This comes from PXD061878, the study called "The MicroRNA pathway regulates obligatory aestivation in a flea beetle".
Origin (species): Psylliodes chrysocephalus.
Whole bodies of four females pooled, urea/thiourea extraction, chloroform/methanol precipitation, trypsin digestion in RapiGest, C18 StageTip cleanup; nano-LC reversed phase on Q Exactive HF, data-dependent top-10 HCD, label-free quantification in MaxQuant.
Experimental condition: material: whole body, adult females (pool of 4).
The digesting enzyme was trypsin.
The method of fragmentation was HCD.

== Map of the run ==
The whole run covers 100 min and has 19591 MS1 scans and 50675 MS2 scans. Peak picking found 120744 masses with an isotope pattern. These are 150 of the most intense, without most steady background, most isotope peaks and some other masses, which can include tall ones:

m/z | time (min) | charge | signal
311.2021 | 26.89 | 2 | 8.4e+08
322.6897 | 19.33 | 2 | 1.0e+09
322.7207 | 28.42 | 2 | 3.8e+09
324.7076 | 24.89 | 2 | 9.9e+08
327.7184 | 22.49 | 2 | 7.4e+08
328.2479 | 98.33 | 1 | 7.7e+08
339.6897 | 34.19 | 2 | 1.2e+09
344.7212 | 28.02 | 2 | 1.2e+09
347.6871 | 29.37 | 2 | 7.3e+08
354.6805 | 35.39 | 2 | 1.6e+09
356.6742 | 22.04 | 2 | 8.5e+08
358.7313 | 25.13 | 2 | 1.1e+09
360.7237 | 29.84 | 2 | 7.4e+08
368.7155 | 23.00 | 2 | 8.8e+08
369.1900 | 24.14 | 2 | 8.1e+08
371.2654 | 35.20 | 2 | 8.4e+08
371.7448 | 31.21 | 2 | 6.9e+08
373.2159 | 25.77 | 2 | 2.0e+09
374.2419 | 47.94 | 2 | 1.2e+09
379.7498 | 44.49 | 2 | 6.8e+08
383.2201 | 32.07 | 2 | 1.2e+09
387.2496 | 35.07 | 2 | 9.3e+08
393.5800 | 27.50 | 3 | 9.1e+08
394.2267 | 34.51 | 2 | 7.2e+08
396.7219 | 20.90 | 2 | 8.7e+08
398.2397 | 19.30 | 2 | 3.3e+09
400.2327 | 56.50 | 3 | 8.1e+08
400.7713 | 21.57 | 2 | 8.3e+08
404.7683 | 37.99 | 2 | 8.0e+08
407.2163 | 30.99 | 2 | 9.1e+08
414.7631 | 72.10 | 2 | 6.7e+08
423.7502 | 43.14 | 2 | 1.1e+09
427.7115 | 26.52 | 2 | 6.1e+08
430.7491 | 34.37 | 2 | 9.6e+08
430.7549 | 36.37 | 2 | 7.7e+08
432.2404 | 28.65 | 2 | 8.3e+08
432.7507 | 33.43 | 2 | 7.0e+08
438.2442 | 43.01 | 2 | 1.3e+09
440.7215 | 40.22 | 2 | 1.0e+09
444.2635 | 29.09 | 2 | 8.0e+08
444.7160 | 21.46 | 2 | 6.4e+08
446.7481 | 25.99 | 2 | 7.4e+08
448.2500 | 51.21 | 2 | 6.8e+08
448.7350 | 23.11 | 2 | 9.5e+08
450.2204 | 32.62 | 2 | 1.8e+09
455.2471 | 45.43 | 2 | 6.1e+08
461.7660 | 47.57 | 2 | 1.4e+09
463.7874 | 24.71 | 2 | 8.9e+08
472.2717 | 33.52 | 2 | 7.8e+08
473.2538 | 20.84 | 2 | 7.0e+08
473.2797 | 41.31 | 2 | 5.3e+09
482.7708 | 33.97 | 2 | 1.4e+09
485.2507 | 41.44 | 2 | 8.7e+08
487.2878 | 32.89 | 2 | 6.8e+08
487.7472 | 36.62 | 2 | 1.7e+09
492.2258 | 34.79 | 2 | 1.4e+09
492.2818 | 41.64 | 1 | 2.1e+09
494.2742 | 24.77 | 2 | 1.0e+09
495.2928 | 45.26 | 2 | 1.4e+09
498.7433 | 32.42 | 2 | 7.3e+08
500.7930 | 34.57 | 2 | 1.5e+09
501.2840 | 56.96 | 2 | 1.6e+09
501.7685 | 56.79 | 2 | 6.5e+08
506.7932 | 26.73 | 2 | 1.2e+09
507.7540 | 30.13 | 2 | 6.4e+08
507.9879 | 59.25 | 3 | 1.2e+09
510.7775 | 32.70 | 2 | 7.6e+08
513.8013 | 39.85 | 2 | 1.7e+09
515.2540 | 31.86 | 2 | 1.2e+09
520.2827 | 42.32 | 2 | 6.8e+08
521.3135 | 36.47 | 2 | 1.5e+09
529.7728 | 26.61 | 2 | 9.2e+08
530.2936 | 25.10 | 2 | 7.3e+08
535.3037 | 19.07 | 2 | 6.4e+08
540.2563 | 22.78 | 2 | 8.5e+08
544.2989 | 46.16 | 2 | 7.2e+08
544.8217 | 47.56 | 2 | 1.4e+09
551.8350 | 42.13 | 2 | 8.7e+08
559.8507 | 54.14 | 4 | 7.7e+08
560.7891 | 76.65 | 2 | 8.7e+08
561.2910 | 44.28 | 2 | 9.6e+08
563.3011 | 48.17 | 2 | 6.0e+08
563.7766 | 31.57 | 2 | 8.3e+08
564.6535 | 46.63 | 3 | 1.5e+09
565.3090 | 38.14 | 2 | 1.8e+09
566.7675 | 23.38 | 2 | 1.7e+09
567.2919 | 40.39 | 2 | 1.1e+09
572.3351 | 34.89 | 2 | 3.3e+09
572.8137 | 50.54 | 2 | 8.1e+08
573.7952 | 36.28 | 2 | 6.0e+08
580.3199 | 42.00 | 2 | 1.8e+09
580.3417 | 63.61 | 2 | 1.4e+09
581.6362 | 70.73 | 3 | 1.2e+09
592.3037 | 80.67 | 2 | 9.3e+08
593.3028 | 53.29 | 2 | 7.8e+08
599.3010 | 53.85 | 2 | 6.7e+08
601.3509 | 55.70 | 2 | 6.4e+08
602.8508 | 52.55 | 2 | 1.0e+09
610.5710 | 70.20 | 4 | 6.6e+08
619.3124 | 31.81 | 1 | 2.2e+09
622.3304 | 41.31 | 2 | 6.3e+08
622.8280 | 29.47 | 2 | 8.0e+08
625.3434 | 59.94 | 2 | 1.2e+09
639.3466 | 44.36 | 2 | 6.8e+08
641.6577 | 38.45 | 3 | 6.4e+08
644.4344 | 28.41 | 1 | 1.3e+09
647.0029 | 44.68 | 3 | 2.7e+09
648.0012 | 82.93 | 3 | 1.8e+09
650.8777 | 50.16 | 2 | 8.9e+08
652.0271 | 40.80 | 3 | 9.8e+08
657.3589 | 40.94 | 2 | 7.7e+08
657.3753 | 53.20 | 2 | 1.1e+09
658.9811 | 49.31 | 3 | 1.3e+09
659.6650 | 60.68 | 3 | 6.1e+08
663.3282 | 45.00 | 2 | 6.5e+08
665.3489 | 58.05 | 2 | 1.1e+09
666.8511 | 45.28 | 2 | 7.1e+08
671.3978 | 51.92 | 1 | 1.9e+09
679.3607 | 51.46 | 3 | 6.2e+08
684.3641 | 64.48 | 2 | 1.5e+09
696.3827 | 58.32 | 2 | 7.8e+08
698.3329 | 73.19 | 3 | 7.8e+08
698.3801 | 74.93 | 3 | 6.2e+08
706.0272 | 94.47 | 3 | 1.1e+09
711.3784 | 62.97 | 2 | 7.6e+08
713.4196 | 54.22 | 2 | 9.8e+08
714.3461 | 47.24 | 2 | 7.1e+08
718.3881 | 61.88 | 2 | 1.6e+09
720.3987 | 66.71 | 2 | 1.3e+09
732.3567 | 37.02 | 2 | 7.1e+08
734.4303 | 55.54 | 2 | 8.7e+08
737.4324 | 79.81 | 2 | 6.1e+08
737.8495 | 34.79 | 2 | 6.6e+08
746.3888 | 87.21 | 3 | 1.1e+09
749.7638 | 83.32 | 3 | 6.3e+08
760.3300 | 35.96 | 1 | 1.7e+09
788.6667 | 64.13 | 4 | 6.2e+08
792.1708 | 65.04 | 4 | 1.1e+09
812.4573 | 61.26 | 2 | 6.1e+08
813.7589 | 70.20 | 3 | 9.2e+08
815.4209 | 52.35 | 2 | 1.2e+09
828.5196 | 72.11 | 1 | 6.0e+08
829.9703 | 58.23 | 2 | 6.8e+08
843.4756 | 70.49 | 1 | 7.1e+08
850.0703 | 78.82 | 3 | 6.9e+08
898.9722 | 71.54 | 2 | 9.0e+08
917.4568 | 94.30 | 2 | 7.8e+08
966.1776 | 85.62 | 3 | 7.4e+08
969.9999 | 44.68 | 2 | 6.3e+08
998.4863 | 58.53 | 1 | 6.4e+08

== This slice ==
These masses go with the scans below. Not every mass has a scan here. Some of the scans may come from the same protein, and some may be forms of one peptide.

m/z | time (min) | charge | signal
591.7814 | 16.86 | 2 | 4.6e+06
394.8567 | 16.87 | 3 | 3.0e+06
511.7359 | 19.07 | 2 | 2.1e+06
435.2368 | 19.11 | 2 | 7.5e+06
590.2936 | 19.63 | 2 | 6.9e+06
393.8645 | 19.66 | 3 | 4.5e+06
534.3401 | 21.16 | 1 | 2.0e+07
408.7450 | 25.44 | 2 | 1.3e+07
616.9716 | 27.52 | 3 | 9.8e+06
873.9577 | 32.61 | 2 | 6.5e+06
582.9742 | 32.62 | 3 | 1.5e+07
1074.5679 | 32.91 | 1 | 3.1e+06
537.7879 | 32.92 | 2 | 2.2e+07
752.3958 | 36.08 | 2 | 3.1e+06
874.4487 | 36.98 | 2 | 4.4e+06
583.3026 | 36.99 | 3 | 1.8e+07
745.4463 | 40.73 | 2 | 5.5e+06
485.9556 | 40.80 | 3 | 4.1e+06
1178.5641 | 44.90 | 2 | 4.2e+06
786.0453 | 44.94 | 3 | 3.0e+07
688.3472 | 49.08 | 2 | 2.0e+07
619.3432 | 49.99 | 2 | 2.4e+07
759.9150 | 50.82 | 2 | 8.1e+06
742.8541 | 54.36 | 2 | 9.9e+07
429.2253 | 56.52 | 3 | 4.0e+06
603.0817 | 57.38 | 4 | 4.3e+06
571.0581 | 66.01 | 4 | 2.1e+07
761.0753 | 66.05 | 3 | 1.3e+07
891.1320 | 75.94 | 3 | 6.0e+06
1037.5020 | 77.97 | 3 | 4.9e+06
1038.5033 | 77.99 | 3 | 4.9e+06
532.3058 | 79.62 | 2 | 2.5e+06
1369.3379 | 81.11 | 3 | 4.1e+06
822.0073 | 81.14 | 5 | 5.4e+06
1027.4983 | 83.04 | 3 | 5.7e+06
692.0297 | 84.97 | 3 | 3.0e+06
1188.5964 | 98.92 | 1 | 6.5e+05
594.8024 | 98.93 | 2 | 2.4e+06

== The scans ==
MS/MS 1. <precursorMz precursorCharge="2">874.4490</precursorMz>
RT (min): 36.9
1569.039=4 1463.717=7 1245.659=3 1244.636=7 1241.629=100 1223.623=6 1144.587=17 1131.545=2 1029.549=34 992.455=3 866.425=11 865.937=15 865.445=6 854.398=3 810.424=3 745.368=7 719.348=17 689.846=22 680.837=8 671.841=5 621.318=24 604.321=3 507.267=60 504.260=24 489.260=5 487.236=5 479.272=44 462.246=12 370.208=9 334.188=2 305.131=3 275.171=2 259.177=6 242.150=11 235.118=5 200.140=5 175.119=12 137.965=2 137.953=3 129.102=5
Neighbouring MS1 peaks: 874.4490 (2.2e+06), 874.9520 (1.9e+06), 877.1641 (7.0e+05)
Putative IDs:
1. AGLQHPN(deam)GQLNIPTMR (confidence 0.99)
From: Uncharacterized protein (PSYICH_LOCUS75, A0A9P0G6J4)
Ions assigned: 175.119: y1; 504.260: y4; 1029.549: y9; 1144.587: y10; 1241.629: y11; 621.318: y11++; 689.846: y12++; 810.424: y14++; 242.150: b3; 370.208: b4; 507.267: b5; 604.321: b6; 719.348: b7; 1131.545: b11; 1244.636: b12; 487.236: y4-NH3; 1223.623: y11-H2O; 680.837: y12-H2O++; 745.368: y13-NH3++; 489.260: b5-H2O; 479.272: a5; 865.445: precursor-H2O++; 865.937: precursor-NH3++; 235.118: int(HP)

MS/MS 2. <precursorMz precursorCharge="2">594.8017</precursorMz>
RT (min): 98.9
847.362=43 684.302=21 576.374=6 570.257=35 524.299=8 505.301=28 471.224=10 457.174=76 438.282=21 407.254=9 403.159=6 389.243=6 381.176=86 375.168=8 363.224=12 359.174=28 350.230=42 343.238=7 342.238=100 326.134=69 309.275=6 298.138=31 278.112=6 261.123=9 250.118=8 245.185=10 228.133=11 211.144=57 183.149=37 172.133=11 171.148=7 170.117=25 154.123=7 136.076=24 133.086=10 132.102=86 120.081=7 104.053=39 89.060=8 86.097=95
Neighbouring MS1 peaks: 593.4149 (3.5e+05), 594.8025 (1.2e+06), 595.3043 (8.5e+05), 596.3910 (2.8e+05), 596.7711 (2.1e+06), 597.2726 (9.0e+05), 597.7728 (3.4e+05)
Putative IDs:
1. (pyro)-QDVMLNYPLL (confidence 0.99)
From: 116 kDa U5 small nuclear ribonucleoprotein component (PSYICH_LOCUS14224, A0A9P0DBP5)
Ions assigned: 132.102: y1; 245.185: y2; 342.238: y3; 505.301: y4; 326.134: b3; 457.174: b4; 570.257: b5; 684.302: b6; 847.362: b7; 298.138: a3; 183.149: int(PL-CO); 211.144: int(PL); 228.133: int(LN); 250.118: int(NY-CO); 261.123: int(YP); 278.112: int(NY); 359.174: int(MLN); 375.168: int(NYP); 86.097: immonium L/I; 104.053: immonium M; 136.076: immonium Y

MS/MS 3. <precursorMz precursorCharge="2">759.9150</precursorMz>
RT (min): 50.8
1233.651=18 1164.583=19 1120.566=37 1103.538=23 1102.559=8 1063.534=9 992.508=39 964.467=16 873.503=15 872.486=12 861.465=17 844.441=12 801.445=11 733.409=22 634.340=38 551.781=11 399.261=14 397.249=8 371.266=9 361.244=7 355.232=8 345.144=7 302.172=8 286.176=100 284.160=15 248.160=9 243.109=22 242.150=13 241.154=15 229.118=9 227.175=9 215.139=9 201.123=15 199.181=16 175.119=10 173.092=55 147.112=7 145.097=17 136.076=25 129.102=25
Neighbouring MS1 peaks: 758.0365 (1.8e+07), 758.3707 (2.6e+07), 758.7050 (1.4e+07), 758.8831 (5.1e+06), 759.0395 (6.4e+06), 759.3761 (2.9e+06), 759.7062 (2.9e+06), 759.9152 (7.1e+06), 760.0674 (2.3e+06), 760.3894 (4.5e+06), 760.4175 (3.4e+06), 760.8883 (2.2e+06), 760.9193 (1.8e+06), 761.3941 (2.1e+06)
Putative IDs:
1. TALIQMQVGTDLTK (confidence 0.99)
From: omega-amidase (PSYICH_LOCUS385, A0A9P0CJT4)
Ions assigned: 147.112: y1; 248.160: y2; 361.244: y3; 634.340: y6; 733.409: y7; 861.465: y8; 992.508: y9; 1120.566: y10; 1233.651: y11; 173.092: b2; 286.176: b3; 399.261: b4; 129.102: y1-H2O; 844.441: y8-NH3; 1102.559: y10-H2O; 1103.538: y10-NH3; 551.781: y10-H2O++; 145.097: a2; 371.266: a4; 199.181: int(LI-CO); 201.123: int(DL-CO); 215.139: int(LT); 227.175: int(LI); 229.118: int(DL); 242.150: int(IQ); 355.232: int(LIQ)

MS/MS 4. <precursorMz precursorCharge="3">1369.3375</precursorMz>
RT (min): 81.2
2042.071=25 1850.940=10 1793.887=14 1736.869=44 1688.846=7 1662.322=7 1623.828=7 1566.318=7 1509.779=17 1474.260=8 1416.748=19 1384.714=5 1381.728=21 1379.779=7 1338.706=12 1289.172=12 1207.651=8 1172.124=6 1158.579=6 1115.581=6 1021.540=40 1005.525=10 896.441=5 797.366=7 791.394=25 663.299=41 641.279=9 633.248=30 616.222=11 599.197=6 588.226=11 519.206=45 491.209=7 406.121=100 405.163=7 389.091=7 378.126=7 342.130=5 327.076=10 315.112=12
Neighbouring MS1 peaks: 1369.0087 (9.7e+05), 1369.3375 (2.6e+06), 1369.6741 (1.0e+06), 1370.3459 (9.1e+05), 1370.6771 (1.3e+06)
Putative IDs:
1. NC(cam)MLNPEDIADGVVYALSTPPHVQVHEITIKPVGEDF as its M+1 isotope (confidence 0.99)
From: Farnesol dehydrogenase-like (PSYICH_LOCUS7522, A0A9P0CMN1)
Ions assigned: 663.299: y6; 791.394: y7; 1005.525: y9; 1384.714: y12; 2042.071: y18; 1021.540: y18++; 1115.581: y20++; 1172.124: y21++; 1207.651: y22++; 1289.172: y23++; 1338.706: y24++; 1416.748: y26++; 1474.260: y27++; 1509.779: y28++; 1566.318: y29++; 1623.828: y30++; 406.121: b3; 519.206: b4; 633.248: b5; 389.091: b3-NH3; 616.222: b5-NH3; 378.126: a3; 491.209: a4; 342.130: int(PED); 405.163: int(C(cam)ML); 641.279: int(PEDIAD)

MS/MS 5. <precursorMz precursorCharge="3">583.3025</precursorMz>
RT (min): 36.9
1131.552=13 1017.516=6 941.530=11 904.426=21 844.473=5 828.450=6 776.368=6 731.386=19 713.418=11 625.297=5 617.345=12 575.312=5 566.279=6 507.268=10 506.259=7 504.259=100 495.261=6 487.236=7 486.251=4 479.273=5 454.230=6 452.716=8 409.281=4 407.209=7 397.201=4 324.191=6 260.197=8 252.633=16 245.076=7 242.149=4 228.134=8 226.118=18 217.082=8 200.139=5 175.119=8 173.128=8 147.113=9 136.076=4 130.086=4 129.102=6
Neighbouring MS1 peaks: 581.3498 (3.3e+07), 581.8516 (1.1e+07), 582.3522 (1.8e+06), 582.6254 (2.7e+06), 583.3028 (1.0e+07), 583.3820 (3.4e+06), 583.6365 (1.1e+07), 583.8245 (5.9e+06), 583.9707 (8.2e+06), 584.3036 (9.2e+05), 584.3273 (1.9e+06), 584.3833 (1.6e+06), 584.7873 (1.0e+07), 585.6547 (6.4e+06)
The same neutral mass as scan 1, in a different charge state and at about the same time. The peaks in common include scan 1's b3, b5, b11, y1 and y4.
Putative IDs:
1. AGLQHPN(deam)GQLNIPTMR (confidence 0.95)
From: Uncharacterized protein (PSYICH_LOCUS75, A0A9P0G6J4)
Ions assigned: 175.119: y1; 407.209: y3; 504.259: y4; 252.633: y4++; 617.345: y5; 731.386: y6; 844.473: y7; 242.149: b3; 507.268: b5; 776.368: b8; 904.426: b9; 452.716: b9++; 1017.516: b10; 1131.552: b11; 566.279: b11++; 486.251: y4-H2O; 487.236: y4-NH3; 479.273: a5; 200.139: int(LN-CO); 228.134: int(LN); 625.297: int(PN(deam)GQLN)

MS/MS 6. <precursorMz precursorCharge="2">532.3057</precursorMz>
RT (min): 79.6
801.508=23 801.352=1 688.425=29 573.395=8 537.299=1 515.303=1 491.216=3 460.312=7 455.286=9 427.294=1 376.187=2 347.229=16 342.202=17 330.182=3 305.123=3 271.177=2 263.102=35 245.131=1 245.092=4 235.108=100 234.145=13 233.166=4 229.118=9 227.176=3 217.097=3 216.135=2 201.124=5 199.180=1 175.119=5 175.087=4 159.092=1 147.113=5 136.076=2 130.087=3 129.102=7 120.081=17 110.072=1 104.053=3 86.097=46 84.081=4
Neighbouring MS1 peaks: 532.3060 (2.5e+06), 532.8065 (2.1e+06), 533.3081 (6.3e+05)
Putative IDs:
1. DFIDIILSK (confidence 0.99)
From: OBG-type G domain-containing protein (PSYICH_LOCUS5300, A0A9P0CIM3)
Ions assigned: 147.113: y1; 234.145: y2; 347.229: y3; 460.312: y4; 573.395: y5; 688.425: y6; 801.508: y7; 263.102: b2; 376.187: b3; 491.216: b4; 129.102: y1-H2O; 130.087: y1-NH3; 216.135: y2-H2O; 245.092: b2-H2O; 235.108: a2; 199.180: int(II-CO); 201.124: int(LS); 227.176: int(II); 229.118: int(ID); 342.202: int(IDI); 427.294: int(IILS); 455.286: int(IDII); 84.081: immonium K-NH3; 86.097: immonium L/I; 120.081: immonium F

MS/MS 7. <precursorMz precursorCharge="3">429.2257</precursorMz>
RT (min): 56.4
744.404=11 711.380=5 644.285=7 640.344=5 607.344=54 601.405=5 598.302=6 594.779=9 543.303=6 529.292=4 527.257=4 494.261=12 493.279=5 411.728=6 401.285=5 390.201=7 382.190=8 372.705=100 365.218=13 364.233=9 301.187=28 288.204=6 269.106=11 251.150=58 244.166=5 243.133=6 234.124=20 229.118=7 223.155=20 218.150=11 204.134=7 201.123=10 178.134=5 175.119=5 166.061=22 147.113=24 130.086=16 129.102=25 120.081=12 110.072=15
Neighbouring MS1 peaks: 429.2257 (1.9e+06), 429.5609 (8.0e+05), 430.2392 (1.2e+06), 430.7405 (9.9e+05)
Putative IDs:
1. MHLFDIDIPGK (confidence 0.99)
From: omega-amidase (PSYICH_LOCUS385, A0A9P0CJT4)
Ions assigned: 147.113: y1; 204.134: y2; 301.187: y3; 529.292: y5; 269.106: b2; 382.190: b3; 644.285: b5; 129.102: y1-H2O; 130.086: y1-NH3; 110.072: immonium H; 120.081: immonium F

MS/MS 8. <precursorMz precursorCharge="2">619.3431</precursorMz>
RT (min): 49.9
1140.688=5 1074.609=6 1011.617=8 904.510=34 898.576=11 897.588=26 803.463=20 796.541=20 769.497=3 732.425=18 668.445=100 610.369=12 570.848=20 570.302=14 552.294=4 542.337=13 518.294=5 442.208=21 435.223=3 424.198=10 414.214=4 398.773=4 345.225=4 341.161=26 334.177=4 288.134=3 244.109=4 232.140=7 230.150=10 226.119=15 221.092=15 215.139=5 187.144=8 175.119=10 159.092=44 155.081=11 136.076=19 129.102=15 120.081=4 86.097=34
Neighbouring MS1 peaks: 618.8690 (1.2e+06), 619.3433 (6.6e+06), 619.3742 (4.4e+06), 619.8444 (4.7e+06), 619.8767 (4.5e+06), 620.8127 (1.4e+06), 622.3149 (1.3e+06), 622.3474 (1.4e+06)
Putative IDs:
1. YGITALTETLR (confidence 0.99)
From: Farnesol dehydrogenase-like (PSYICH_LOCUS7522, A0A9P0CMN1)
Ions assigned: 175.119: y1; 518.294: y4; 732.425: y6; 803.463: y7; 904.510: y8; 1074.609: y10; 221.092: b2; 334.177: b3; 435.223: b4; 86.097: immonium L/I; 136.076: immonium Y

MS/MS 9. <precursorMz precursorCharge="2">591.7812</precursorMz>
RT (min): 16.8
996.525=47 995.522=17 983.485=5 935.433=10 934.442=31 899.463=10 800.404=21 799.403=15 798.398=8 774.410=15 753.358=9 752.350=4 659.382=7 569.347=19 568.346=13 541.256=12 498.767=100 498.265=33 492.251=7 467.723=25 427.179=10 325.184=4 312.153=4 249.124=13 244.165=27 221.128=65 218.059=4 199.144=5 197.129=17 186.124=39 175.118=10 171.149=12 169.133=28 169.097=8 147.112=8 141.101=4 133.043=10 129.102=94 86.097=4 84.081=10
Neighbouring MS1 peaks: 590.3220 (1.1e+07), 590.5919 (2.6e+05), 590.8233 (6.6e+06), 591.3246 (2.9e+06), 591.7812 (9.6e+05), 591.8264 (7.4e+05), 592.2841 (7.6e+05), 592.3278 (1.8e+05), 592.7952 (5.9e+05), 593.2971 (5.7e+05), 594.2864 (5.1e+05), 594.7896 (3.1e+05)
Putative IDs:
1. TFC(cam)DENKLR (confidence 0.99)
From: Uncharacterized protein (PSYICH_LOCUS75, A0A9P0G6J4)
Ions assigned: 175.118: y1; 659.382: y5; 774.410: y6; 934.442: y7; 467.723: y7++; 541.256: y8++; 249.124: b2; 221.128: a2; 84.081: immonium K-NH3; 86.097: immonium L/I; 133.043: immonium C(cam)

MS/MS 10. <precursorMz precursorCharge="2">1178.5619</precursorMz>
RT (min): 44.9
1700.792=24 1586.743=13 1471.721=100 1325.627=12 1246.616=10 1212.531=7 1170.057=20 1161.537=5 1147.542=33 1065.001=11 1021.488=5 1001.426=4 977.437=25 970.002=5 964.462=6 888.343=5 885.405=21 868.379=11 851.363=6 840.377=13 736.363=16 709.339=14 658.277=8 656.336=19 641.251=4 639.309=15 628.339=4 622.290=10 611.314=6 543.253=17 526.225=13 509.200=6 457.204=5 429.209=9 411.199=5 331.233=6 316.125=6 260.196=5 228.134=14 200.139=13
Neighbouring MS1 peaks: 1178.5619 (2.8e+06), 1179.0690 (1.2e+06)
Putative IDs:
1. NLSNNINDPQVGIHMSC(cam)MAIK (confidence 0.99)
From: Uncharacterized protein (PSYICH_LOCUS75, A0A9P0G6J4)
Ions assigned: 260.196: y2; 331.233: y3; 709.339: y6; 840.377: y7; 977.437: y8; 1147.542: y10; 1246.616: y11; 1471.721: y13; 736.363: y13++; 1586.743: y14; 1700.792: y15; 964.462: y17++; 1021.488: y18++; 1065.001: y19++; 228.134: b2; 429.209: b4; 543.253: b5; 656.336: b6; 885.405: b8; 411.199: b4-H2O; 526.225: b5-NH3; 639.309: b6-NH3; 868.379: b8-NH3; 200.139: a2; 628.339: a6; 1170.057: precursor-NH3++; 316.125: int(SNN); 457.204: int(NIND)

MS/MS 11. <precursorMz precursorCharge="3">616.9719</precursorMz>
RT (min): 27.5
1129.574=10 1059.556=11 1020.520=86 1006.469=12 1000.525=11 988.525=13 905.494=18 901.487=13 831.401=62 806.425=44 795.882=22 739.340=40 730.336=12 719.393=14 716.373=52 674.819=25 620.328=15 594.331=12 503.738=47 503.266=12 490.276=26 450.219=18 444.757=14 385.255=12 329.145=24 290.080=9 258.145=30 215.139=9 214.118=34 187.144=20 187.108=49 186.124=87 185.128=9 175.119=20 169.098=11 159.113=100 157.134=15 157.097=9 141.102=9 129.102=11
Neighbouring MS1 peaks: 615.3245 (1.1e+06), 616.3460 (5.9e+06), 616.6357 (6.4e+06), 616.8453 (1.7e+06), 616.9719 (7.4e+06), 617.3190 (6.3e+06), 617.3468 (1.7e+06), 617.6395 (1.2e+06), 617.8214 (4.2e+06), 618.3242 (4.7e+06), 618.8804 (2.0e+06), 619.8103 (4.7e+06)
Putative IDs: no peptide assigned
Several fragments fit a peptide of similar m/z: NVDVSVAVSTDK (2+), giving 214.118: b2; 329.145: b3; 450.219: y4; 620.328: y6; 719.393: y7; 806.425: y8; 905.494: y9; 1020.520: y10

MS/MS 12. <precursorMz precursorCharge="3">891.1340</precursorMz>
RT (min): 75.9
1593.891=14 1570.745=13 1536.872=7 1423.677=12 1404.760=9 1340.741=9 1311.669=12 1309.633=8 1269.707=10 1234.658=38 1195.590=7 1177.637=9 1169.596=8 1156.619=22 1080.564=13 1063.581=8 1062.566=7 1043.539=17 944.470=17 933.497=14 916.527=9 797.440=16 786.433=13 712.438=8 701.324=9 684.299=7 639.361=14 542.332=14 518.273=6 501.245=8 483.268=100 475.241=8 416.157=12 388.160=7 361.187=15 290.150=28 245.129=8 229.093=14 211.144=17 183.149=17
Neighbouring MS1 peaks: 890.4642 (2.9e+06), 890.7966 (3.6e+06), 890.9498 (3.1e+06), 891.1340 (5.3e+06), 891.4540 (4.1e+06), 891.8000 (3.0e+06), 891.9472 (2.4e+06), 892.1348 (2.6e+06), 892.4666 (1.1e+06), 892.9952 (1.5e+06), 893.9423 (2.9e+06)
Putative IDs:
1. AAFAWTTDNVGPVAILVNNAGIHYR as its M+1 isotope (confidence 0.90)
From: Farnesol dehydrogenase-like (PSYICH_LOCUS7522, A0A9P0CMN1)
Ions assigned: 475.241: y3; 944.470: y8; 1043.539: y9; 1156.619: y10; 1269.707: y11; 1340.741: y12; 1536.872: y14; 1593.891: y15; 797.440: y15++; 1062.566: y20++; 290.150: b3; 361.187: b4

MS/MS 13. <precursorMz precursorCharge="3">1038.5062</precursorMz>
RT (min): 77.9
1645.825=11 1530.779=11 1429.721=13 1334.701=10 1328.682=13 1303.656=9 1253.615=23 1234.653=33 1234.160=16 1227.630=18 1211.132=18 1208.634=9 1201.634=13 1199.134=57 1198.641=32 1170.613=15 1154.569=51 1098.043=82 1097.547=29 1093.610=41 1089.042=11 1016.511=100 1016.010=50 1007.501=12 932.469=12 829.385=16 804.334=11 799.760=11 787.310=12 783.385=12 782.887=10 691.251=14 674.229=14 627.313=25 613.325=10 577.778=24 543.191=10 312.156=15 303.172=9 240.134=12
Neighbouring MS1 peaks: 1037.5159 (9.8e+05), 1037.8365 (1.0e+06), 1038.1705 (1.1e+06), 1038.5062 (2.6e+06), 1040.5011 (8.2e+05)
Putative IDs:
1. LDGC(cam)NMLIYPAAFN(deam)TTTGPMHFELLQR as its M+2 isotope (confidence 0.65)
2. LDGC(cam)NMLIYPAAFNTTTGPMHFELLQR as its M+3 isotope (confidence 0.25)
Either deamidation, or the instrument picked a heavier isotope.
From: omega-amidase (PSYICH_LOCUS385, A0A9P0CJT4)
Ions assigned (top candidate): 303.172: y2; 1170.613: y9; 1227.630: y10; 1328.682: y11; 1429.721: y12; 1530.779: y13; 1645.825: y14; 932.469: y16++; 1016.511: y18++; 1098.043: y19++; 1154.569: y20++; 1211.132: y21++; 691.251: b6; 804.334: b7; 1007.501: y18-H2O++; 1089.042: y19-H2O++; 543.191: b5-NH3; 674.229: b6-NH3; 787.310: b7-NH3; 240.134: int(PAA)

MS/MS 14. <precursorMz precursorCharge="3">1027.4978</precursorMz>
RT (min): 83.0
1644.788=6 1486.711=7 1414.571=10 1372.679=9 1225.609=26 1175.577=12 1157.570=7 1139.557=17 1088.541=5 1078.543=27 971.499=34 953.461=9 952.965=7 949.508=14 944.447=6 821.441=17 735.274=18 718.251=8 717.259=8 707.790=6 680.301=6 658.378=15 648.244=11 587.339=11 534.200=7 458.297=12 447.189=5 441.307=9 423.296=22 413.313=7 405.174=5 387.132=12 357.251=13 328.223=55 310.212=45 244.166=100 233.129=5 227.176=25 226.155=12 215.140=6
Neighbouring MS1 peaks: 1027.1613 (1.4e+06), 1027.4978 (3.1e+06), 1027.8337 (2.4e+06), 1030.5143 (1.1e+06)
Putative IDs:
1. LITLPEC(cam)FNSPYGTNFFEQYAETIPK as its M+1 isotope (confidence 0.99)
From: omega-amidase (PSYICH_LOCUS385, A0A9P0CJT4)
Ions assigned: 244.166: y2; 357.251: y3; 458.297: y4; 587.339: y5; 658.378: y6; 821.441: y7; 949.508: y8; 1078.543: y9; 1225.609: y10; 1372.679: y11; 1486.711: y12; 1644.788: y14; 952.965: y16++; 227.176: b2; 328.223: b3; 441.307: b4; 1088.541: b9; 1175.577: b10; 226.155: y2-H2O; 944.447: y16-NH3++; 310.212: b3-H2O; 423.296: b4-H2O; 1157.570: b10-H2O; 413.313: a4; 215.140: int(IT); 387.132: int(PEC(cam)); 405.174: int(FEQ); 534.200: int(PEC(cam)F); 648.244: int(PEC(cam)FN); 680.301: int(PYGTNF); 735.274: int(PEC(cam)FNS); 953.461: y16++ 13C

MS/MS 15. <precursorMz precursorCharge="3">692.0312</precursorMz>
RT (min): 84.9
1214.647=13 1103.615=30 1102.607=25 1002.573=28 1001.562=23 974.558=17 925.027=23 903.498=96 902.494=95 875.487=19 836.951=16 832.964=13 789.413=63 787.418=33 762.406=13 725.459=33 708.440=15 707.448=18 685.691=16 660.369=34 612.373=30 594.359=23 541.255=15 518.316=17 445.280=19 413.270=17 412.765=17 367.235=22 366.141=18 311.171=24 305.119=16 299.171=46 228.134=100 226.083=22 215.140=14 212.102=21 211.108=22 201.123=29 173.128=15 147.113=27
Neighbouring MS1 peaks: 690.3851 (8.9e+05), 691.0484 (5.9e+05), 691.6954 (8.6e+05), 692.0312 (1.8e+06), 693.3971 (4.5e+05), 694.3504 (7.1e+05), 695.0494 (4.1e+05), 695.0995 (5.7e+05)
Putative IDs:
1. QNASVSDIFHVLLMEIEK as its M+1 isotope (confidence 0.90)
From: Rheb (PSYICH_LOCUS4302, A0A9P0CSN5)
Ions assigned: 147.113: y1; 762.406: y6; 875.487: y7; 974.558: y8; 787.418: y13++; 836.951: y14++; 226.083: b2-NH3; 541.255: b10-H2O++; 685.691: precursor-H2O+++

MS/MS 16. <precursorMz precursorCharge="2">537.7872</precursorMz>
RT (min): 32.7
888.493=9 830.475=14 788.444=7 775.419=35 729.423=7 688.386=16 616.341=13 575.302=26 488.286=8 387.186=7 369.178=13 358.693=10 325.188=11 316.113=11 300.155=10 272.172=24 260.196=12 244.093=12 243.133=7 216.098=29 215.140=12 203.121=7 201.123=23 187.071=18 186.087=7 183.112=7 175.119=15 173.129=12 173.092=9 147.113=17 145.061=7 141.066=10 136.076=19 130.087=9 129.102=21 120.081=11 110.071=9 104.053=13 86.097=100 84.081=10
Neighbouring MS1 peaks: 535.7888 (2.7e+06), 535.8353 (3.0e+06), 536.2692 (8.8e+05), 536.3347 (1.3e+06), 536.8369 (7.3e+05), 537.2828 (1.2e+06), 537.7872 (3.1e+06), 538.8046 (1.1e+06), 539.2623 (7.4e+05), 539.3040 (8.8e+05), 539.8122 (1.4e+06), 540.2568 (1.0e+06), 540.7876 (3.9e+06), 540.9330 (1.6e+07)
Putative IDs:
1. ADISIGEEIK (confidence 0.99)
From: Farnesol dehydrogenase-like (PSYICH_LOCUS7522, A0A9P0CMN1)
Ions assigned: 147.113: y1; 260.196: y2; 575.302: y5; 688.386: y6; 775.419: y7; 187.071: b2; 300.155: b3; 387.186: b4; 129.102: y1-H2O; 130.087: y1-NH3; 369.178: b4-H2O; 173.129: int(IS-CO); 183.112: int(IS-H2O); 201.123: int(IS); 215.140: int(EI-CO); 243.133: int(EI); 316.113: int(GEE); 84.081: immonium K-NH3; 86.097: immonium L/I

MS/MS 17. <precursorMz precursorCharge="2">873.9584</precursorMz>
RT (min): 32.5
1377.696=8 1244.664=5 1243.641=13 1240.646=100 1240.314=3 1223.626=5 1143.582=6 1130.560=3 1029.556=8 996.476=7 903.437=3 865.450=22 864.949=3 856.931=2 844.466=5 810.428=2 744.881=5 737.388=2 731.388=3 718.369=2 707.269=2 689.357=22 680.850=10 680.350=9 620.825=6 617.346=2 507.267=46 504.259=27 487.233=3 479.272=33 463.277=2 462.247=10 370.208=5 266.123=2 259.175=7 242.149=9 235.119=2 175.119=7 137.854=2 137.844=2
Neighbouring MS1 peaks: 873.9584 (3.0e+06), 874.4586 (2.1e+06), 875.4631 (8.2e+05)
Relative to scan 1, the neutral mass is about 0.98 Da lighter. The peaks in common include scan 1's b3, b4, b5, y1, y4 and y9. Shifted by that mass: that scan's b7 to 718.369, b11 to 1130.560, b12 to 1243.641, y10 to 1143.582, y11 to 1240.646.
Putative IDs:
1. AGLQHPNGQLNIPTMR (confidence 0.99)
From: Uncharacterized protein (PSYICH_LOCUS75, A0A9P0G6J4)
Ions assigned: 175.119: y1; 504.259: y4; 617.346: y5; 731.388: y6; 844.466: y7; 1029.556: y9; 1143.582: y10; 1240.646: y11; 620.825: y11++; 1377.696: y12; 689.357: y12++; 242.149: b3; 370.208: b4; 507.267: b5; 718.369: b7; 903.437: b9; 1130.560: b11; 1243.641: b12; 487.233: y4-NH3; 1223.626: y11-NH3; 680.350: y12-H2O++; 680.850: y12-NH3++; 744.881: y13-NH3++; 479.272: a5; 864.949: precursor-H2O++; 865.450: precursor-NH3++; 235.119: int(HP); 266.123: int(QH)

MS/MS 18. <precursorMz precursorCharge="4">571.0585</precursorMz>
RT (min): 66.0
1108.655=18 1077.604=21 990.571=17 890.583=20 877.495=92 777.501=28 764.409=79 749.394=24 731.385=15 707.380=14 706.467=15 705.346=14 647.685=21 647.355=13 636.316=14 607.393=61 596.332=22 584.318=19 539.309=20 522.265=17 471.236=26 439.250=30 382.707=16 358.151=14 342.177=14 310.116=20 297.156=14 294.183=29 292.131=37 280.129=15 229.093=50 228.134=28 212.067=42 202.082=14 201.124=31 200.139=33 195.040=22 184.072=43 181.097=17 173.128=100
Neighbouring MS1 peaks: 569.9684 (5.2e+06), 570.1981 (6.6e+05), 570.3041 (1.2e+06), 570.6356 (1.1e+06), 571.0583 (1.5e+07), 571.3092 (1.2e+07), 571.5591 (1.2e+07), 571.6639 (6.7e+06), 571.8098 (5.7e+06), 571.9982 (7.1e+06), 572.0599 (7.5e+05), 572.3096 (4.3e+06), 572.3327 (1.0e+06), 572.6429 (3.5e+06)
Putative IDs:
1. NNIDGHVININSILGHYIFK (confidence 0.90)
From: Farnesol dehydrogenase-like (PSYICH_LOCUS7522, A0A9P0CMN1)
Ions assigned: 294.183: y2; 707.380: y5; 764.409: y6; 382.707: y6++; 877.495: y7; 439.250: y7++; 990.571: y8; 1077.604: y9; 539.309: y9++; 596.332: y10++; 647.355: y17+++; 229.093: b2; 342.177: b3; 212.067: b2-NH3; 184.072: int(NS-H2O); 200.139: int(NI-CO); 202.082: int(NS); 228.134: int(NI); 310.116: int(DGH); 358.151: int(GHY); 471.236: int(LGHY); 647.685: y17+++ 13C
Another precursor seems to contribute: SIYQLSMLAVPHLIK (3+), giving 201.124: b2; 607.393: y5; 777.501: y7; 890.583: y8; 1108.655: y10

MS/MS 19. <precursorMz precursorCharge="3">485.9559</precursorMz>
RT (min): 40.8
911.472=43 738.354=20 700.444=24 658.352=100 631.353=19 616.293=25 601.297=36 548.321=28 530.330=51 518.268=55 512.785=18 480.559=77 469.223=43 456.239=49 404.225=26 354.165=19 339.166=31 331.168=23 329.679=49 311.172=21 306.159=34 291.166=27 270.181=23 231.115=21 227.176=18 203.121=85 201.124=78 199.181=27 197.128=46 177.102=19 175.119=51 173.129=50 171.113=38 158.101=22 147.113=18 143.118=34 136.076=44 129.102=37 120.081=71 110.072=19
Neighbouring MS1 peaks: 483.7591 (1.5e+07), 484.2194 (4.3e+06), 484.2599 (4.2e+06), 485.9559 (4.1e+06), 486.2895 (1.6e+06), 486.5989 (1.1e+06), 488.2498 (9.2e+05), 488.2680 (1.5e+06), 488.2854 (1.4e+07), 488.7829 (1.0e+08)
Putative IDs:
1. VAVVTGASAGIGAAIAK (confidence 0.90)
From: Farnesol dehydrogenase-like (PSYICH_LOCUS7522, A0A9P0CMN1)
Ions assigned: 147.113: y1; 530.330: y6; 171.113: b2; 270.181: b3; 129.102: y1-H2O; 201.124: y2-NH3; 143.118: a2

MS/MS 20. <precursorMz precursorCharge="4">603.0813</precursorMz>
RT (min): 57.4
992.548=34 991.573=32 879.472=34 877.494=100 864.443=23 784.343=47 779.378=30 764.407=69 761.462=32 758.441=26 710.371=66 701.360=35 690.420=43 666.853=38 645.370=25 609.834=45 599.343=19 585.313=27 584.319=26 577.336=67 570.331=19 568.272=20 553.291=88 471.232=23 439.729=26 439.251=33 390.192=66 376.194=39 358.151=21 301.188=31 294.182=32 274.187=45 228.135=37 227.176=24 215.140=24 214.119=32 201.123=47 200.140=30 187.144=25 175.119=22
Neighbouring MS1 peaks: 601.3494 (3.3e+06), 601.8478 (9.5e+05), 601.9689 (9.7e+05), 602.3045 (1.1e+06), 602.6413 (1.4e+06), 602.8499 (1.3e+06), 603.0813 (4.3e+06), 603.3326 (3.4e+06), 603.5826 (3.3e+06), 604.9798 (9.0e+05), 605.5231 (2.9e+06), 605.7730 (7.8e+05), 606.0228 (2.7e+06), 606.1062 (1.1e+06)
Compared with scan 18, this peptide measures about 128.09 Da heavier. The peaks in common include that scan's y2, y6, y7 and y7++.
Putative IDs:
1. KNNIDGHVININSILGHYIFK (confidence 0.99)
From: Farnesol dehydrogenase-like (PSYICH_LOCUS7522, A0A9P0CMN1)
Ions assigned: 294.182: y2; 570.331: y4; 764.407: y6; 877.494: y7; 439.251: y7++; 779.378: b7; 390.192: b7++; 439.729: b8++; 553.291: b10++; 609.834: b11++; 666.853: b12++; 710.371: b13++; 568.272: b5-NH3; 701.360: b13-H2O++; 200.140: int(NI-CO); 201.123: int(SI); 227.176: int(IL); 228.135: int(NI); 358.151: int(GHY); 471.232: int(LGHY)

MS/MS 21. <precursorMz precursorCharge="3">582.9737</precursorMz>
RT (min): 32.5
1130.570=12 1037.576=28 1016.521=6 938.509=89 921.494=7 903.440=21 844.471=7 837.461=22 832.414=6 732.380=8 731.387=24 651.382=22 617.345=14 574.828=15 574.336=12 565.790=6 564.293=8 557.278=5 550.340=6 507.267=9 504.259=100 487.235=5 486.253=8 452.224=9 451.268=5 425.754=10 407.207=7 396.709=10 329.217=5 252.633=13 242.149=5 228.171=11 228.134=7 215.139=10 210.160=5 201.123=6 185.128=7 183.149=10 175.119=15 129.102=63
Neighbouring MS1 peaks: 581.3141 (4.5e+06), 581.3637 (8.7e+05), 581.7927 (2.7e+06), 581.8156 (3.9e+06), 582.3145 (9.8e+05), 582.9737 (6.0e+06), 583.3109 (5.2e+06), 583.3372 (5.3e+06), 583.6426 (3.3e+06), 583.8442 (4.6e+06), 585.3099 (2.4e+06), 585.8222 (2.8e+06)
Same neutral mass as scan 17, at another charge and at about the same time. Recurring here: that scan's b5, b9, b11, y1, y4, y5, y6 and y7.
Putative IDs:
1. AGLQHPNGQLNIPTMR (confidence 0.99)
From: Uncharacterized protein (PSYICH_LOCUS75, A0A9P0G6J4)
Ions assigned: 175.119: y1; 407.207: y3; 504.259: y4; 252.633: y4++; 617.345: y5; 731.387: y6; 844.471: y7; 242.149: b3; 507.267: b5; 903.440: b9; 452.224: b9++; 1016.521: b10; 1130.570: b11; 565.790: b11++; 486.253: y4-H2O; 487.235: y4-NH3; 557.278: b11-NH3++; 228.134: int(LN)

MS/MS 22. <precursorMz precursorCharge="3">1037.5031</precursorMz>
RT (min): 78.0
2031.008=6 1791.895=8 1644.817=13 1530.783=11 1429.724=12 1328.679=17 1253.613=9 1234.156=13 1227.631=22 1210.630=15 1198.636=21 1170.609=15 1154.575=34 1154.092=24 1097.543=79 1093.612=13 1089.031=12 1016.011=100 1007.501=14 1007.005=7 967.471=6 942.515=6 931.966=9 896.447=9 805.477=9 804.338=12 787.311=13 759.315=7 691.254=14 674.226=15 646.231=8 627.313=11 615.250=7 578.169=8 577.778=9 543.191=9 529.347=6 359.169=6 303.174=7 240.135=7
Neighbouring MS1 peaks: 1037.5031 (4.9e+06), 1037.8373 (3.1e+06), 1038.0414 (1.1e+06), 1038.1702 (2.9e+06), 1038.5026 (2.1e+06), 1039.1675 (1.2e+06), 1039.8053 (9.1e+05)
Putative IDs:
1. LDGC(cam)NMLIYPAAFNTTTGPMHFELLQR (confidence 0.99)
From: omega-amidase (PSYICH_LOCUS385, A0A9P0CJT4)
Ions assigned: 303.174: y2; 529.347: y4; 942.515: y7; 1170.609: y9; 1227.631: y10; 1328.679: y11; 1429.724: y12; 1530.783: y13; 1644.817: y14; 1791.895: y15; 896.447: y15++; 931.966: y16++; 2031.008: y18; 1016.011: y18++; 1097.543: y19++; 1154.092: y20++; 1210.630: y21++; 691.254: b6; 804.338: b7; 1007.005: y18-H2O++; 1007.501: y18-NH3++; 1089.031: y19-NH3++; 543.191: b5-NH3; 674.226: b6-NH3; 787.311: b7-NH3; 240.135: int(PAA)

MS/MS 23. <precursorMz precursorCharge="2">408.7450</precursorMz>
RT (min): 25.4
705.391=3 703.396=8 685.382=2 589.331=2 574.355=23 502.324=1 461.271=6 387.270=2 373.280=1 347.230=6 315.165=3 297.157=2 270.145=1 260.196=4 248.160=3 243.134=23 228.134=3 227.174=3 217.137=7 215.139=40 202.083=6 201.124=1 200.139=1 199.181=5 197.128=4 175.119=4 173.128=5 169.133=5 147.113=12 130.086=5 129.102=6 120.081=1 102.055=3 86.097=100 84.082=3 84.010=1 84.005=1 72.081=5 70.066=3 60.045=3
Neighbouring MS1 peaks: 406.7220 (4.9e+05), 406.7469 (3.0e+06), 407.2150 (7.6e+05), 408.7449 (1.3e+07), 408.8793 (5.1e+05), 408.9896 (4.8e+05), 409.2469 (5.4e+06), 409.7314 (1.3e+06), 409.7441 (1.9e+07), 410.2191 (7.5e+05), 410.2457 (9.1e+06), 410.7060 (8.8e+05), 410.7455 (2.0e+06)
Putative IDs:
1. LEINSLK (confidence 0.80)
2. IEINSLK (confidence 0.20)
I/L variants: identical fragment masses.
From: Farnesol dehydrogenase-like (PSYICH_LOCUS7522, A0A9P0CMN1)
Ions assigned (top candidate): 147.113: y1; 260.196: y2; 347.230: y3; 461.271: y4; 574.355: y5; 703.396: y6; 243.134: b2; 129.102: y1-H2O; 130.086: y1-NH3; 685.382: y6-H2O; 215.139: a2; 173.128: int(SL-CO); 200.139: int(IN-CO); 201.124: int(SL); 202.083: int(NS); 228.134: int(IN); 297.157: int(INS-H2O); 315.165: int(INS); 60.045: immonium S; 84.082: immonium K-NH3; 86.097: immonium L/I; 102.055: immonium E

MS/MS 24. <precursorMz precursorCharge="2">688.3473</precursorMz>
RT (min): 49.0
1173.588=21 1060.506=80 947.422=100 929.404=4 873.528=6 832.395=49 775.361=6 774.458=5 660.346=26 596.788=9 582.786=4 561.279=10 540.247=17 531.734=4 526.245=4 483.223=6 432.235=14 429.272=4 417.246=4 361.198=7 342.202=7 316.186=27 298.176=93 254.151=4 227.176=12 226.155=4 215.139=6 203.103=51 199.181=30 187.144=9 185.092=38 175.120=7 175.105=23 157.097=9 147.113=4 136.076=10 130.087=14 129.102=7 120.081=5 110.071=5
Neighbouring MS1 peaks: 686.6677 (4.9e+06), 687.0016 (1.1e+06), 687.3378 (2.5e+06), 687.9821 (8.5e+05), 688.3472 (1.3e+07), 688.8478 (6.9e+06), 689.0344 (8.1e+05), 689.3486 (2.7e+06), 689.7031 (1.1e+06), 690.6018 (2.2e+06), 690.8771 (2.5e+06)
Putative IDs:
1. TTIIDGDVEAWR (confidence 0.99)
From: Farnesol dehydrogenase-like (PSYICH_LOCUS7522, A0A9P0CMN1)
Ions assigned: 175.120: y1; 361.198: y2; 432.235: y3; 561.279: y4; 660.346: y5; 832.395: y7; 947.422: y8; 1060.506: y9; 1173.588: y10; 203.103: b2; 316.186: b3; 429.272: b4; 929.404: y8-H2O; 185.092: b2-H2O; 298.176: b3-H2O; 175.105: a2; 187.144: int(TI-CO); 199.181: int(II-CO); 215.139: int(TI); 227.176: int(II); 342.202: int(IID)

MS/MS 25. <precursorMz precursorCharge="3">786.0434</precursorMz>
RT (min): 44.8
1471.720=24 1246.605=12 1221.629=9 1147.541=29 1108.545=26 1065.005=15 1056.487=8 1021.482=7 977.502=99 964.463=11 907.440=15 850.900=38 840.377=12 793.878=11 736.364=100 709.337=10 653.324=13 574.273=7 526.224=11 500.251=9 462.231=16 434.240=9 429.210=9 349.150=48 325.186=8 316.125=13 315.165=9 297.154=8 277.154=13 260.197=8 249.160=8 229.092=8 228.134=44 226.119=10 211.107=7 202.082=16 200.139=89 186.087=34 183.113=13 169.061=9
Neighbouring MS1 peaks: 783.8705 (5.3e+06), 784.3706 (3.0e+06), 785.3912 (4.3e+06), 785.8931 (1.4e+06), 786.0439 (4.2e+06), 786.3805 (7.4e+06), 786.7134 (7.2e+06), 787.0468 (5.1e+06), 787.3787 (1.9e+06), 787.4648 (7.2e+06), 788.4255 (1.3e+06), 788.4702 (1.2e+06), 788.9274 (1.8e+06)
Same neutral mass as scan 10, in a different charge state and at about the same time. Recurring here: that scan's y7, y10, y11, y13, y13++, y17++, y18++ and y19++.
Putative IDs:
1. NLSNNINDPQVGIHMSC(cam)MAIK (confidence 0.99)
From: Uncharacterized protein (PSYICH_LOCUS75, A0A9P0G6J4)
Ions assigned: 260.197: y2; 709.337: y6; 840.377: y7; 1147.541: y10; 574.273: y10++; 1246.605: y11; 1471.720: y13; 736.364: y13++; 793.878: y14++; 850.900: y15++; 907.440: y16++; 964.463: y17++; 1021.482: y18++; 1065.005: y19++; 228.134: b2; 315.165: b3; 429.210: b4; 1056.487: y19-NH3++; 211.107: b2-NH3; 297.154: b3-H2O; 526.224: b5-NH3; 200.139: a2; 202.082: int(SN); 226.119: int(PQ); 229.092: int(NN); 316.125: int(SNN); 325.186: int(PQV)

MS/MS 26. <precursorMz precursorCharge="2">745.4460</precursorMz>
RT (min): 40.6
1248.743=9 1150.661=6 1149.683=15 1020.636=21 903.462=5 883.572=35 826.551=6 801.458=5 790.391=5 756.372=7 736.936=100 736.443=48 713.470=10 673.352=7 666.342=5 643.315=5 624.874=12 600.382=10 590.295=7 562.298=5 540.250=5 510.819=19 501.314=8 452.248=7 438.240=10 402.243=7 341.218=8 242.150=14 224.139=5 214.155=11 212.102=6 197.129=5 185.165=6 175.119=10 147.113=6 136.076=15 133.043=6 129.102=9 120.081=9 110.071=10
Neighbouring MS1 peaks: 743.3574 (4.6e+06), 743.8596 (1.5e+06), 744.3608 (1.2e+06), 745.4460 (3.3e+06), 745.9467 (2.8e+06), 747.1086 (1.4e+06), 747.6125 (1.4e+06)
Putative IDs:
1. QLVEHGLLVVGVAR (confidence 0.99)
From: Farnesol dehydrogenase-like (PSYICH_LOCUS7522, A0A9P0CMN1)
Ions assigned: 175.119: y1; 402.243: y4; 501.314: y5; 600.382: y6; 713.470: y7; 826.551: y8; 883.572: y9; 1020.636: y10; 510.819: y10++; 1149.683: y11; 1248.743: y12; 624.874: y12++; 242.150: b2; 341.218: b3; 224.139: b2-H2O; 452.248: b4-H2O; 590.295: b5-NH3; 214.155: a2; 736.443: precursor-H2O++; 736.936: precursor-NH3++; 110.071: immonium H

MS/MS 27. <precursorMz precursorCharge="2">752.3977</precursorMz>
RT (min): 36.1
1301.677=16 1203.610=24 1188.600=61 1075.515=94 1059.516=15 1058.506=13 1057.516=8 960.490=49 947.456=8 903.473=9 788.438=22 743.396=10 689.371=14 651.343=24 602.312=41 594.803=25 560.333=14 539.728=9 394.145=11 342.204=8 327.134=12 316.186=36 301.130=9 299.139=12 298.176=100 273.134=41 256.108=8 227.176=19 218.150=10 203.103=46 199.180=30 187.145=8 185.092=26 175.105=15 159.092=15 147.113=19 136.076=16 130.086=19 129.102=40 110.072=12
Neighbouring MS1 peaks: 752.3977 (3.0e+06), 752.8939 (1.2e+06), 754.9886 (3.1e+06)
Relative to scan 24, the neutral mass is about 128.10 Da heavier. Shared peaks include scan 24's b2 and b3. Shifted by that mass: that scan's y3 to 560.333 (y4 here), y4 to 689.371 (y5 here), y5 to 788.438 (y6 here), y7 to 960.490 (y8 here), y8 to 1075.515 (y9 here).
Putative IDs:
1. TTIIDGDVEAWRK (confidence 0.99)
From: Farnesol dehydrogenase-like (PSYICH_LOCUS7522, A0A9P0CMN1)
Ions assigned: 147.113: y1; 560.333: y4; 689.371: y5; 788.438: y6; 903.473: y7; 960.490: y8; 1075.515: y9; 1188.600: y10; 594.803: y10++; 1301.677: y11; 651.343: y11++; 203.103: b2; 316.186: b3; 129.102: y1-H2O; 130.086: y1-NH3; 185.092: b2-H2O; 298.176: b3-H2O; 175.105: a2; 199.180: int(II-CO); 227.176: int(II); 342.204: int(IID); 159.092: immonium W

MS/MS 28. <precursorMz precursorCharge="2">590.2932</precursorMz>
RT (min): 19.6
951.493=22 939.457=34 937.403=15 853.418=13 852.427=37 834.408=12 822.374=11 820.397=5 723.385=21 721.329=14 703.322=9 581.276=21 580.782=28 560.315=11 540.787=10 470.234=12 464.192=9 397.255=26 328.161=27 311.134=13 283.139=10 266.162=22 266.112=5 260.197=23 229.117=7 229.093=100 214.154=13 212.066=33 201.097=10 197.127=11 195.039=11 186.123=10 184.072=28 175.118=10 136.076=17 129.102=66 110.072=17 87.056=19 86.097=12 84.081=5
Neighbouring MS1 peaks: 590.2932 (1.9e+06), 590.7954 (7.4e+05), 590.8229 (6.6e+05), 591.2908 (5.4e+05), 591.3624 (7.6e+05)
Putative IDs:
1. NNVEYYHKL (confidence 0.99)
From: Uncharacterized protein (PSYICH_LOCUS75, A0A9P0G6J4)
Ions assigned: 260.197: y2; 397.255: y3; 560.315: y4; 723.385: y5; 852.427: y6; 951.493: y7; 229.093: b2; 328.161: b3; 834.408: y6-H2O; 212.066: b2-NH3; 311.134: b3-NH3; 87.056: a1; 201.097: a2; 229.117: int(VE); 266.162: int(HK); 464.192: int(YYH); 84.081: immonium K-NH3; 86.097: immonium L/I; 110.072: immonium H; 136.076: immonium Y

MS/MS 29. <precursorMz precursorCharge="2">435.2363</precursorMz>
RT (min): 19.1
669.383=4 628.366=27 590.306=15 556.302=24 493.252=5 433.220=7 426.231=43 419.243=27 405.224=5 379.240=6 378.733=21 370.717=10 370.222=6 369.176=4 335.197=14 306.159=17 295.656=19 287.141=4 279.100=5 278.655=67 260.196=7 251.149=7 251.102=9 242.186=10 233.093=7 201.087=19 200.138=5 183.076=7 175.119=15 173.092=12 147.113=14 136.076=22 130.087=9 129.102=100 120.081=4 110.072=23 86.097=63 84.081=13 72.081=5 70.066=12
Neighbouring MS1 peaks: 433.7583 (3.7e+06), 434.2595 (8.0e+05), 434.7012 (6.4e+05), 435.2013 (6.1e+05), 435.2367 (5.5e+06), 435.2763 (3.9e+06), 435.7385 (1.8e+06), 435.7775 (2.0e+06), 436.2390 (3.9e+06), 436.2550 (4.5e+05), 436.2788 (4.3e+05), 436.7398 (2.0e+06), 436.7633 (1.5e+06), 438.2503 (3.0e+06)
Putative IDs:
1. EAIHIMR (confidence 0.99)
From: Farnesol dehydrogenase-like (PSYICH_LOCUS7522, A0A9P0CMN1)
Ions assigned: 175.119: y1; 306.159: y2; 419.243: y3; 556.302: y4; 278.655: y4++; 669.383: y5; 335.197: y5++; 370.717: y6++; 201.087: b2; 183.076: b2-H2O; 433.220: b4-H2O; 173.092: a2; 426.231: precursor-H2O++; 251.149: int(IH); 86.097: immonium L/I; 110.072: immonium H

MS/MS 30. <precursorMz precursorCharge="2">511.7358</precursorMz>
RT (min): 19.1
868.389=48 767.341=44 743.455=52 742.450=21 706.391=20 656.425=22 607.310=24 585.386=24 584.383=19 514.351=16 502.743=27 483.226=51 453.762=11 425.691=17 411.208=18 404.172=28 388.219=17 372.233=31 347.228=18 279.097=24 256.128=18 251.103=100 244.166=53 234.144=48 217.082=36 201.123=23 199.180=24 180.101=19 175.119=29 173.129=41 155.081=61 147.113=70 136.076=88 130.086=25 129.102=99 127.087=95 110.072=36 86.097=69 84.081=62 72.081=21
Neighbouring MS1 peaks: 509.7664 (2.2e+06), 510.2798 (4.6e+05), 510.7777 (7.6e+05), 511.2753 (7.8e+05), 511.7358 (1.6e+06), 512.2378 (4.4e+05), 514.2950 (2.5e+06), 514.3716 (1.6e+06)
Putative IDs:
1. GPTC(cam)EMLSK (confidence 0.99)
From: omega-amidase (PSYICH_LOCUS385, A0A9P0CJT4)
Ions assigned: 147.113: y1; 234.144: y2; 347.228: y3; 607.310: y5; 767.341: y6; 868.389: y7; 483.226: y8++; 155.081: b2; 256.128: b3; 129.102: y1-H2O; 130.086: y1-NH3; 425.691: y7-H2O++; 127.087: a2; 84.081: immonium K-NH3; 86.097: immonium L/I

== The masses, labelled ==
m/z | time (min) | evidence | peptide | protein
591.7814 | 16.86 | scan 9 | TFC(cam)DENKLR | Uncharacterized protein (A0A9P0G6J4)
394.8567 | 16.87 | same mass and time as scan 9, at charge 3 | TFC(cam)DENKLR | Uncharacterized protein (A0A9P0G6J4)
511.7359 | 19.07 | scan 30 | GPTC(cam)EMLSK | omega-amidase (A0A9P0CJT4)
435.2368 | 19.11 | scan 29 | EAIHIMR | Farnesol dehydrogenase-like (A0A9P0CMN1)
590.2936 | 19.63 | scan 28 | NNVEYYHKL | Uncharacterized protein (A0A9P0G6J4)
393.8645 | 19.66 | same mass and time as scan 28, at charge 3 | NNVEYYHKL | Uncharacterized protein (A0A9P0G6J4)
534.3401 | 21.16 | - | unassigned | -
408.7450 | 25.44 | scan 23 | LEINSLK (I or L uncertain) | Farnesol dehydrogenase-like (A0A9P0CMN1)
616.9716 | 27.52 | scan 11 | unassigned | -
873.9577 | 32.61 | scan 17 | AGLQHPNGQLNIPTMR | Uncharacterized protein (A0A9P0G6J4)
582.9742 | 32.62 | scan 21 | AGLQHPNGQLNIPTMR | Uncharacterized protein (A0A9P0G6J4)
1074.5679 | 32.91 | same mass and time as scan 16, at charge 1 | ADISIGEEIK | Farnesol dehydrogenase-like (A0A9P0CMN1)
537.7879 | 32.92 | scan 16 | ADISIGEEIK | Farnesol dehydrogenase-like (A0A9P0CMN1)
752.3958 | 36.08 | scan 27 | TTIIDGDVEAWRK | Farnesol dehydrogenase-like (A0A9P0CMN1)
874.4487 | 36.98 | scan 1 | AGLQHPN(deam)GQLNIPTMR | Uncharacterized protein (A0A9P0G6J4)
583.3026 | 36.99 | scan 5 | AGLQHPN(deam)GQLNIPTMR | Uncharacterized protein (A0A9P0G6J4)
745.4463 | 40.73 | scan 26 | QLVEHGLLVVGVAR | Farnesol dehydrogenase-like (A0A9P0CMN1)
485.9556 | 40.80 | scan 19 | VAVVTGASAGIGAAIAK | Farnesol dehydrogenase-like (A0A9P0CMN1)
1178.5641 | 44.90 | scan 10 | NLSNNINDPQVGIHMSC(cam)MAIK | Uncharacterized protein (A0A9P0G6J4)
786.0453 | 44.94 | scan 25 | NLSNNINDPQVGIHMSC(cam)MAIK | Uncharacterized protein (A0A9P0G6J4)
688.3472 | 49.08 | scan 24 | TTIIDGDVEAWR | Farnesol dehydrogenase-like (A0A9P0CMN1)
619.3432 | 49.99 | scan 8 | YGITALTETLR | Farnesol dehydrogenase-like (A0A9P0CMN1)
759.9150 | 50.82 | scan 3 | TALIQMQVGTDLTK | omega-amidase (A0A9P0CJT4)
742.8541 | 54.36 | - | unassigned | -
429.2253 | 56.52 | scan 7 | MHLFDIDIPGK | omega-amidase (A0A9P0CJT4)
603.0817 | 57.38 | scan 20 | KNNIDGHVININSILGHYIFK | Farnesol dehydrogenase-like (A0A9P0CMN1)
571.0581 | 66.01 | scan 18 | NNIDGHVININSILGHYIFK | Farnesol dehydrogenase-like (A0A9P0CMN1)
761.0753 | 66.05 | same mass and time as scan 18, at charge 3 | NNIDGHVININSILGHYIFK | Farnesol dehydrogenase-like (A0A9P0CMN1)
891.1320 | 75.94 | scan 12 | AAFAWTTDNVGPVAILVNNAGIHYR as its M+1 isotope | Farnesol dehydrogenase-like (A0A9P0CMN1)
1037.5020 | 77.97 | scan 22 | LDGC(cam)NMLIYPAAFNTTTGPMHFELLQR | omega-amidase (A0A9P0CJT4)
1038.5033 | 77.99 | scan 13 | LDGC(cam)NMLIYPAAFN(deam)TTTGPMHFELLQR as its M+2 isotope (uncertain) | omega-amidase (A0A9P0CJT4)
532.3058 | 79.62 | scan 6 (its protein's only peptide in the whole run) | DFIDIILSK | OBG-type G domain-containing protein (A0A9P0CIM3) (rests on one peptide)
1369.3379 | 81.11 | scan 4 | NC(cam)MLNPEDIADGVVYALSTPPHVQVHEITIKPVGEDF as its M+1 isotope | Farnesol dehydrogenase-like (A0A9P0CMN1)
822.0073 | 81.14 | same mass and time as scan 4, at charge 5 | NC(cam)MLNPEDIADGVVYALSTPPHVQVHEITIKPVGEDF as its M+1 isotope | Farnesol dehydrogenase-like (A0A9P0CMN1)
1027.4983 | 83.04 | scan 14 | LITLPEC(cam)FNSPYGTNFFEQYAETIPK as its M+1 isotope | omega-amidase (A0A9P0CJT4)
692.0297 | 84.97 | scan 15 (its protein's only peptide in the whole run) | QNASVSDIFHVLLMEIEK as its M+1 isotope | Rheb (A0A9P0CSN5) (rests on one peptide)
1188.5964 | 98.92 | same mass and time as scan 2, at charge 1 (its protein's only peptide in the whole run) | (pyro)-QDVMLNYPLL | 116 kDa U5 small nuclear ribonucleoprotein component (A0A9P0DBP5) (rests on one peptide)
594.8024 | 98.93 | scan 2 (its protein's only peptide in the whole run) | (pyro)-QDVMLNYPLL | 116 kDa U5 small nuclear ribonucleoprotein component (A0A9P0DBP5) (rests on one peptide)

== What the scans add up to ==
- Scans 1, 5, 9, 10, 17, 21, 25 and 28: 4 peptides of Uncharacterized protein (PSYICH_LOCUS75, A0A9P0G6J4). These scans cover residues 39-84 and 124-132 of its 132 residues.
- Scans 3, 7, 13, 14, 22 and 30: 5 peptides of omega-amidase (PSYICH_LOCUS385, A0A9P0CJT4). These scans cover residues 7-20, 39-73, 115-125 and 169-195 of its 276 residues.
- Scans 4, 8, 12, 16, 18, 19, 20, 23, 24, 26, 27 and 29: 12 peptides of Farnesol dehydrogenase-like (PSYICH_LOCUS7522, A0A9P0CMN1). These scans cover residues 12-42, 66-113, 128-155, 167-184 and 215-251 of its 251 residues.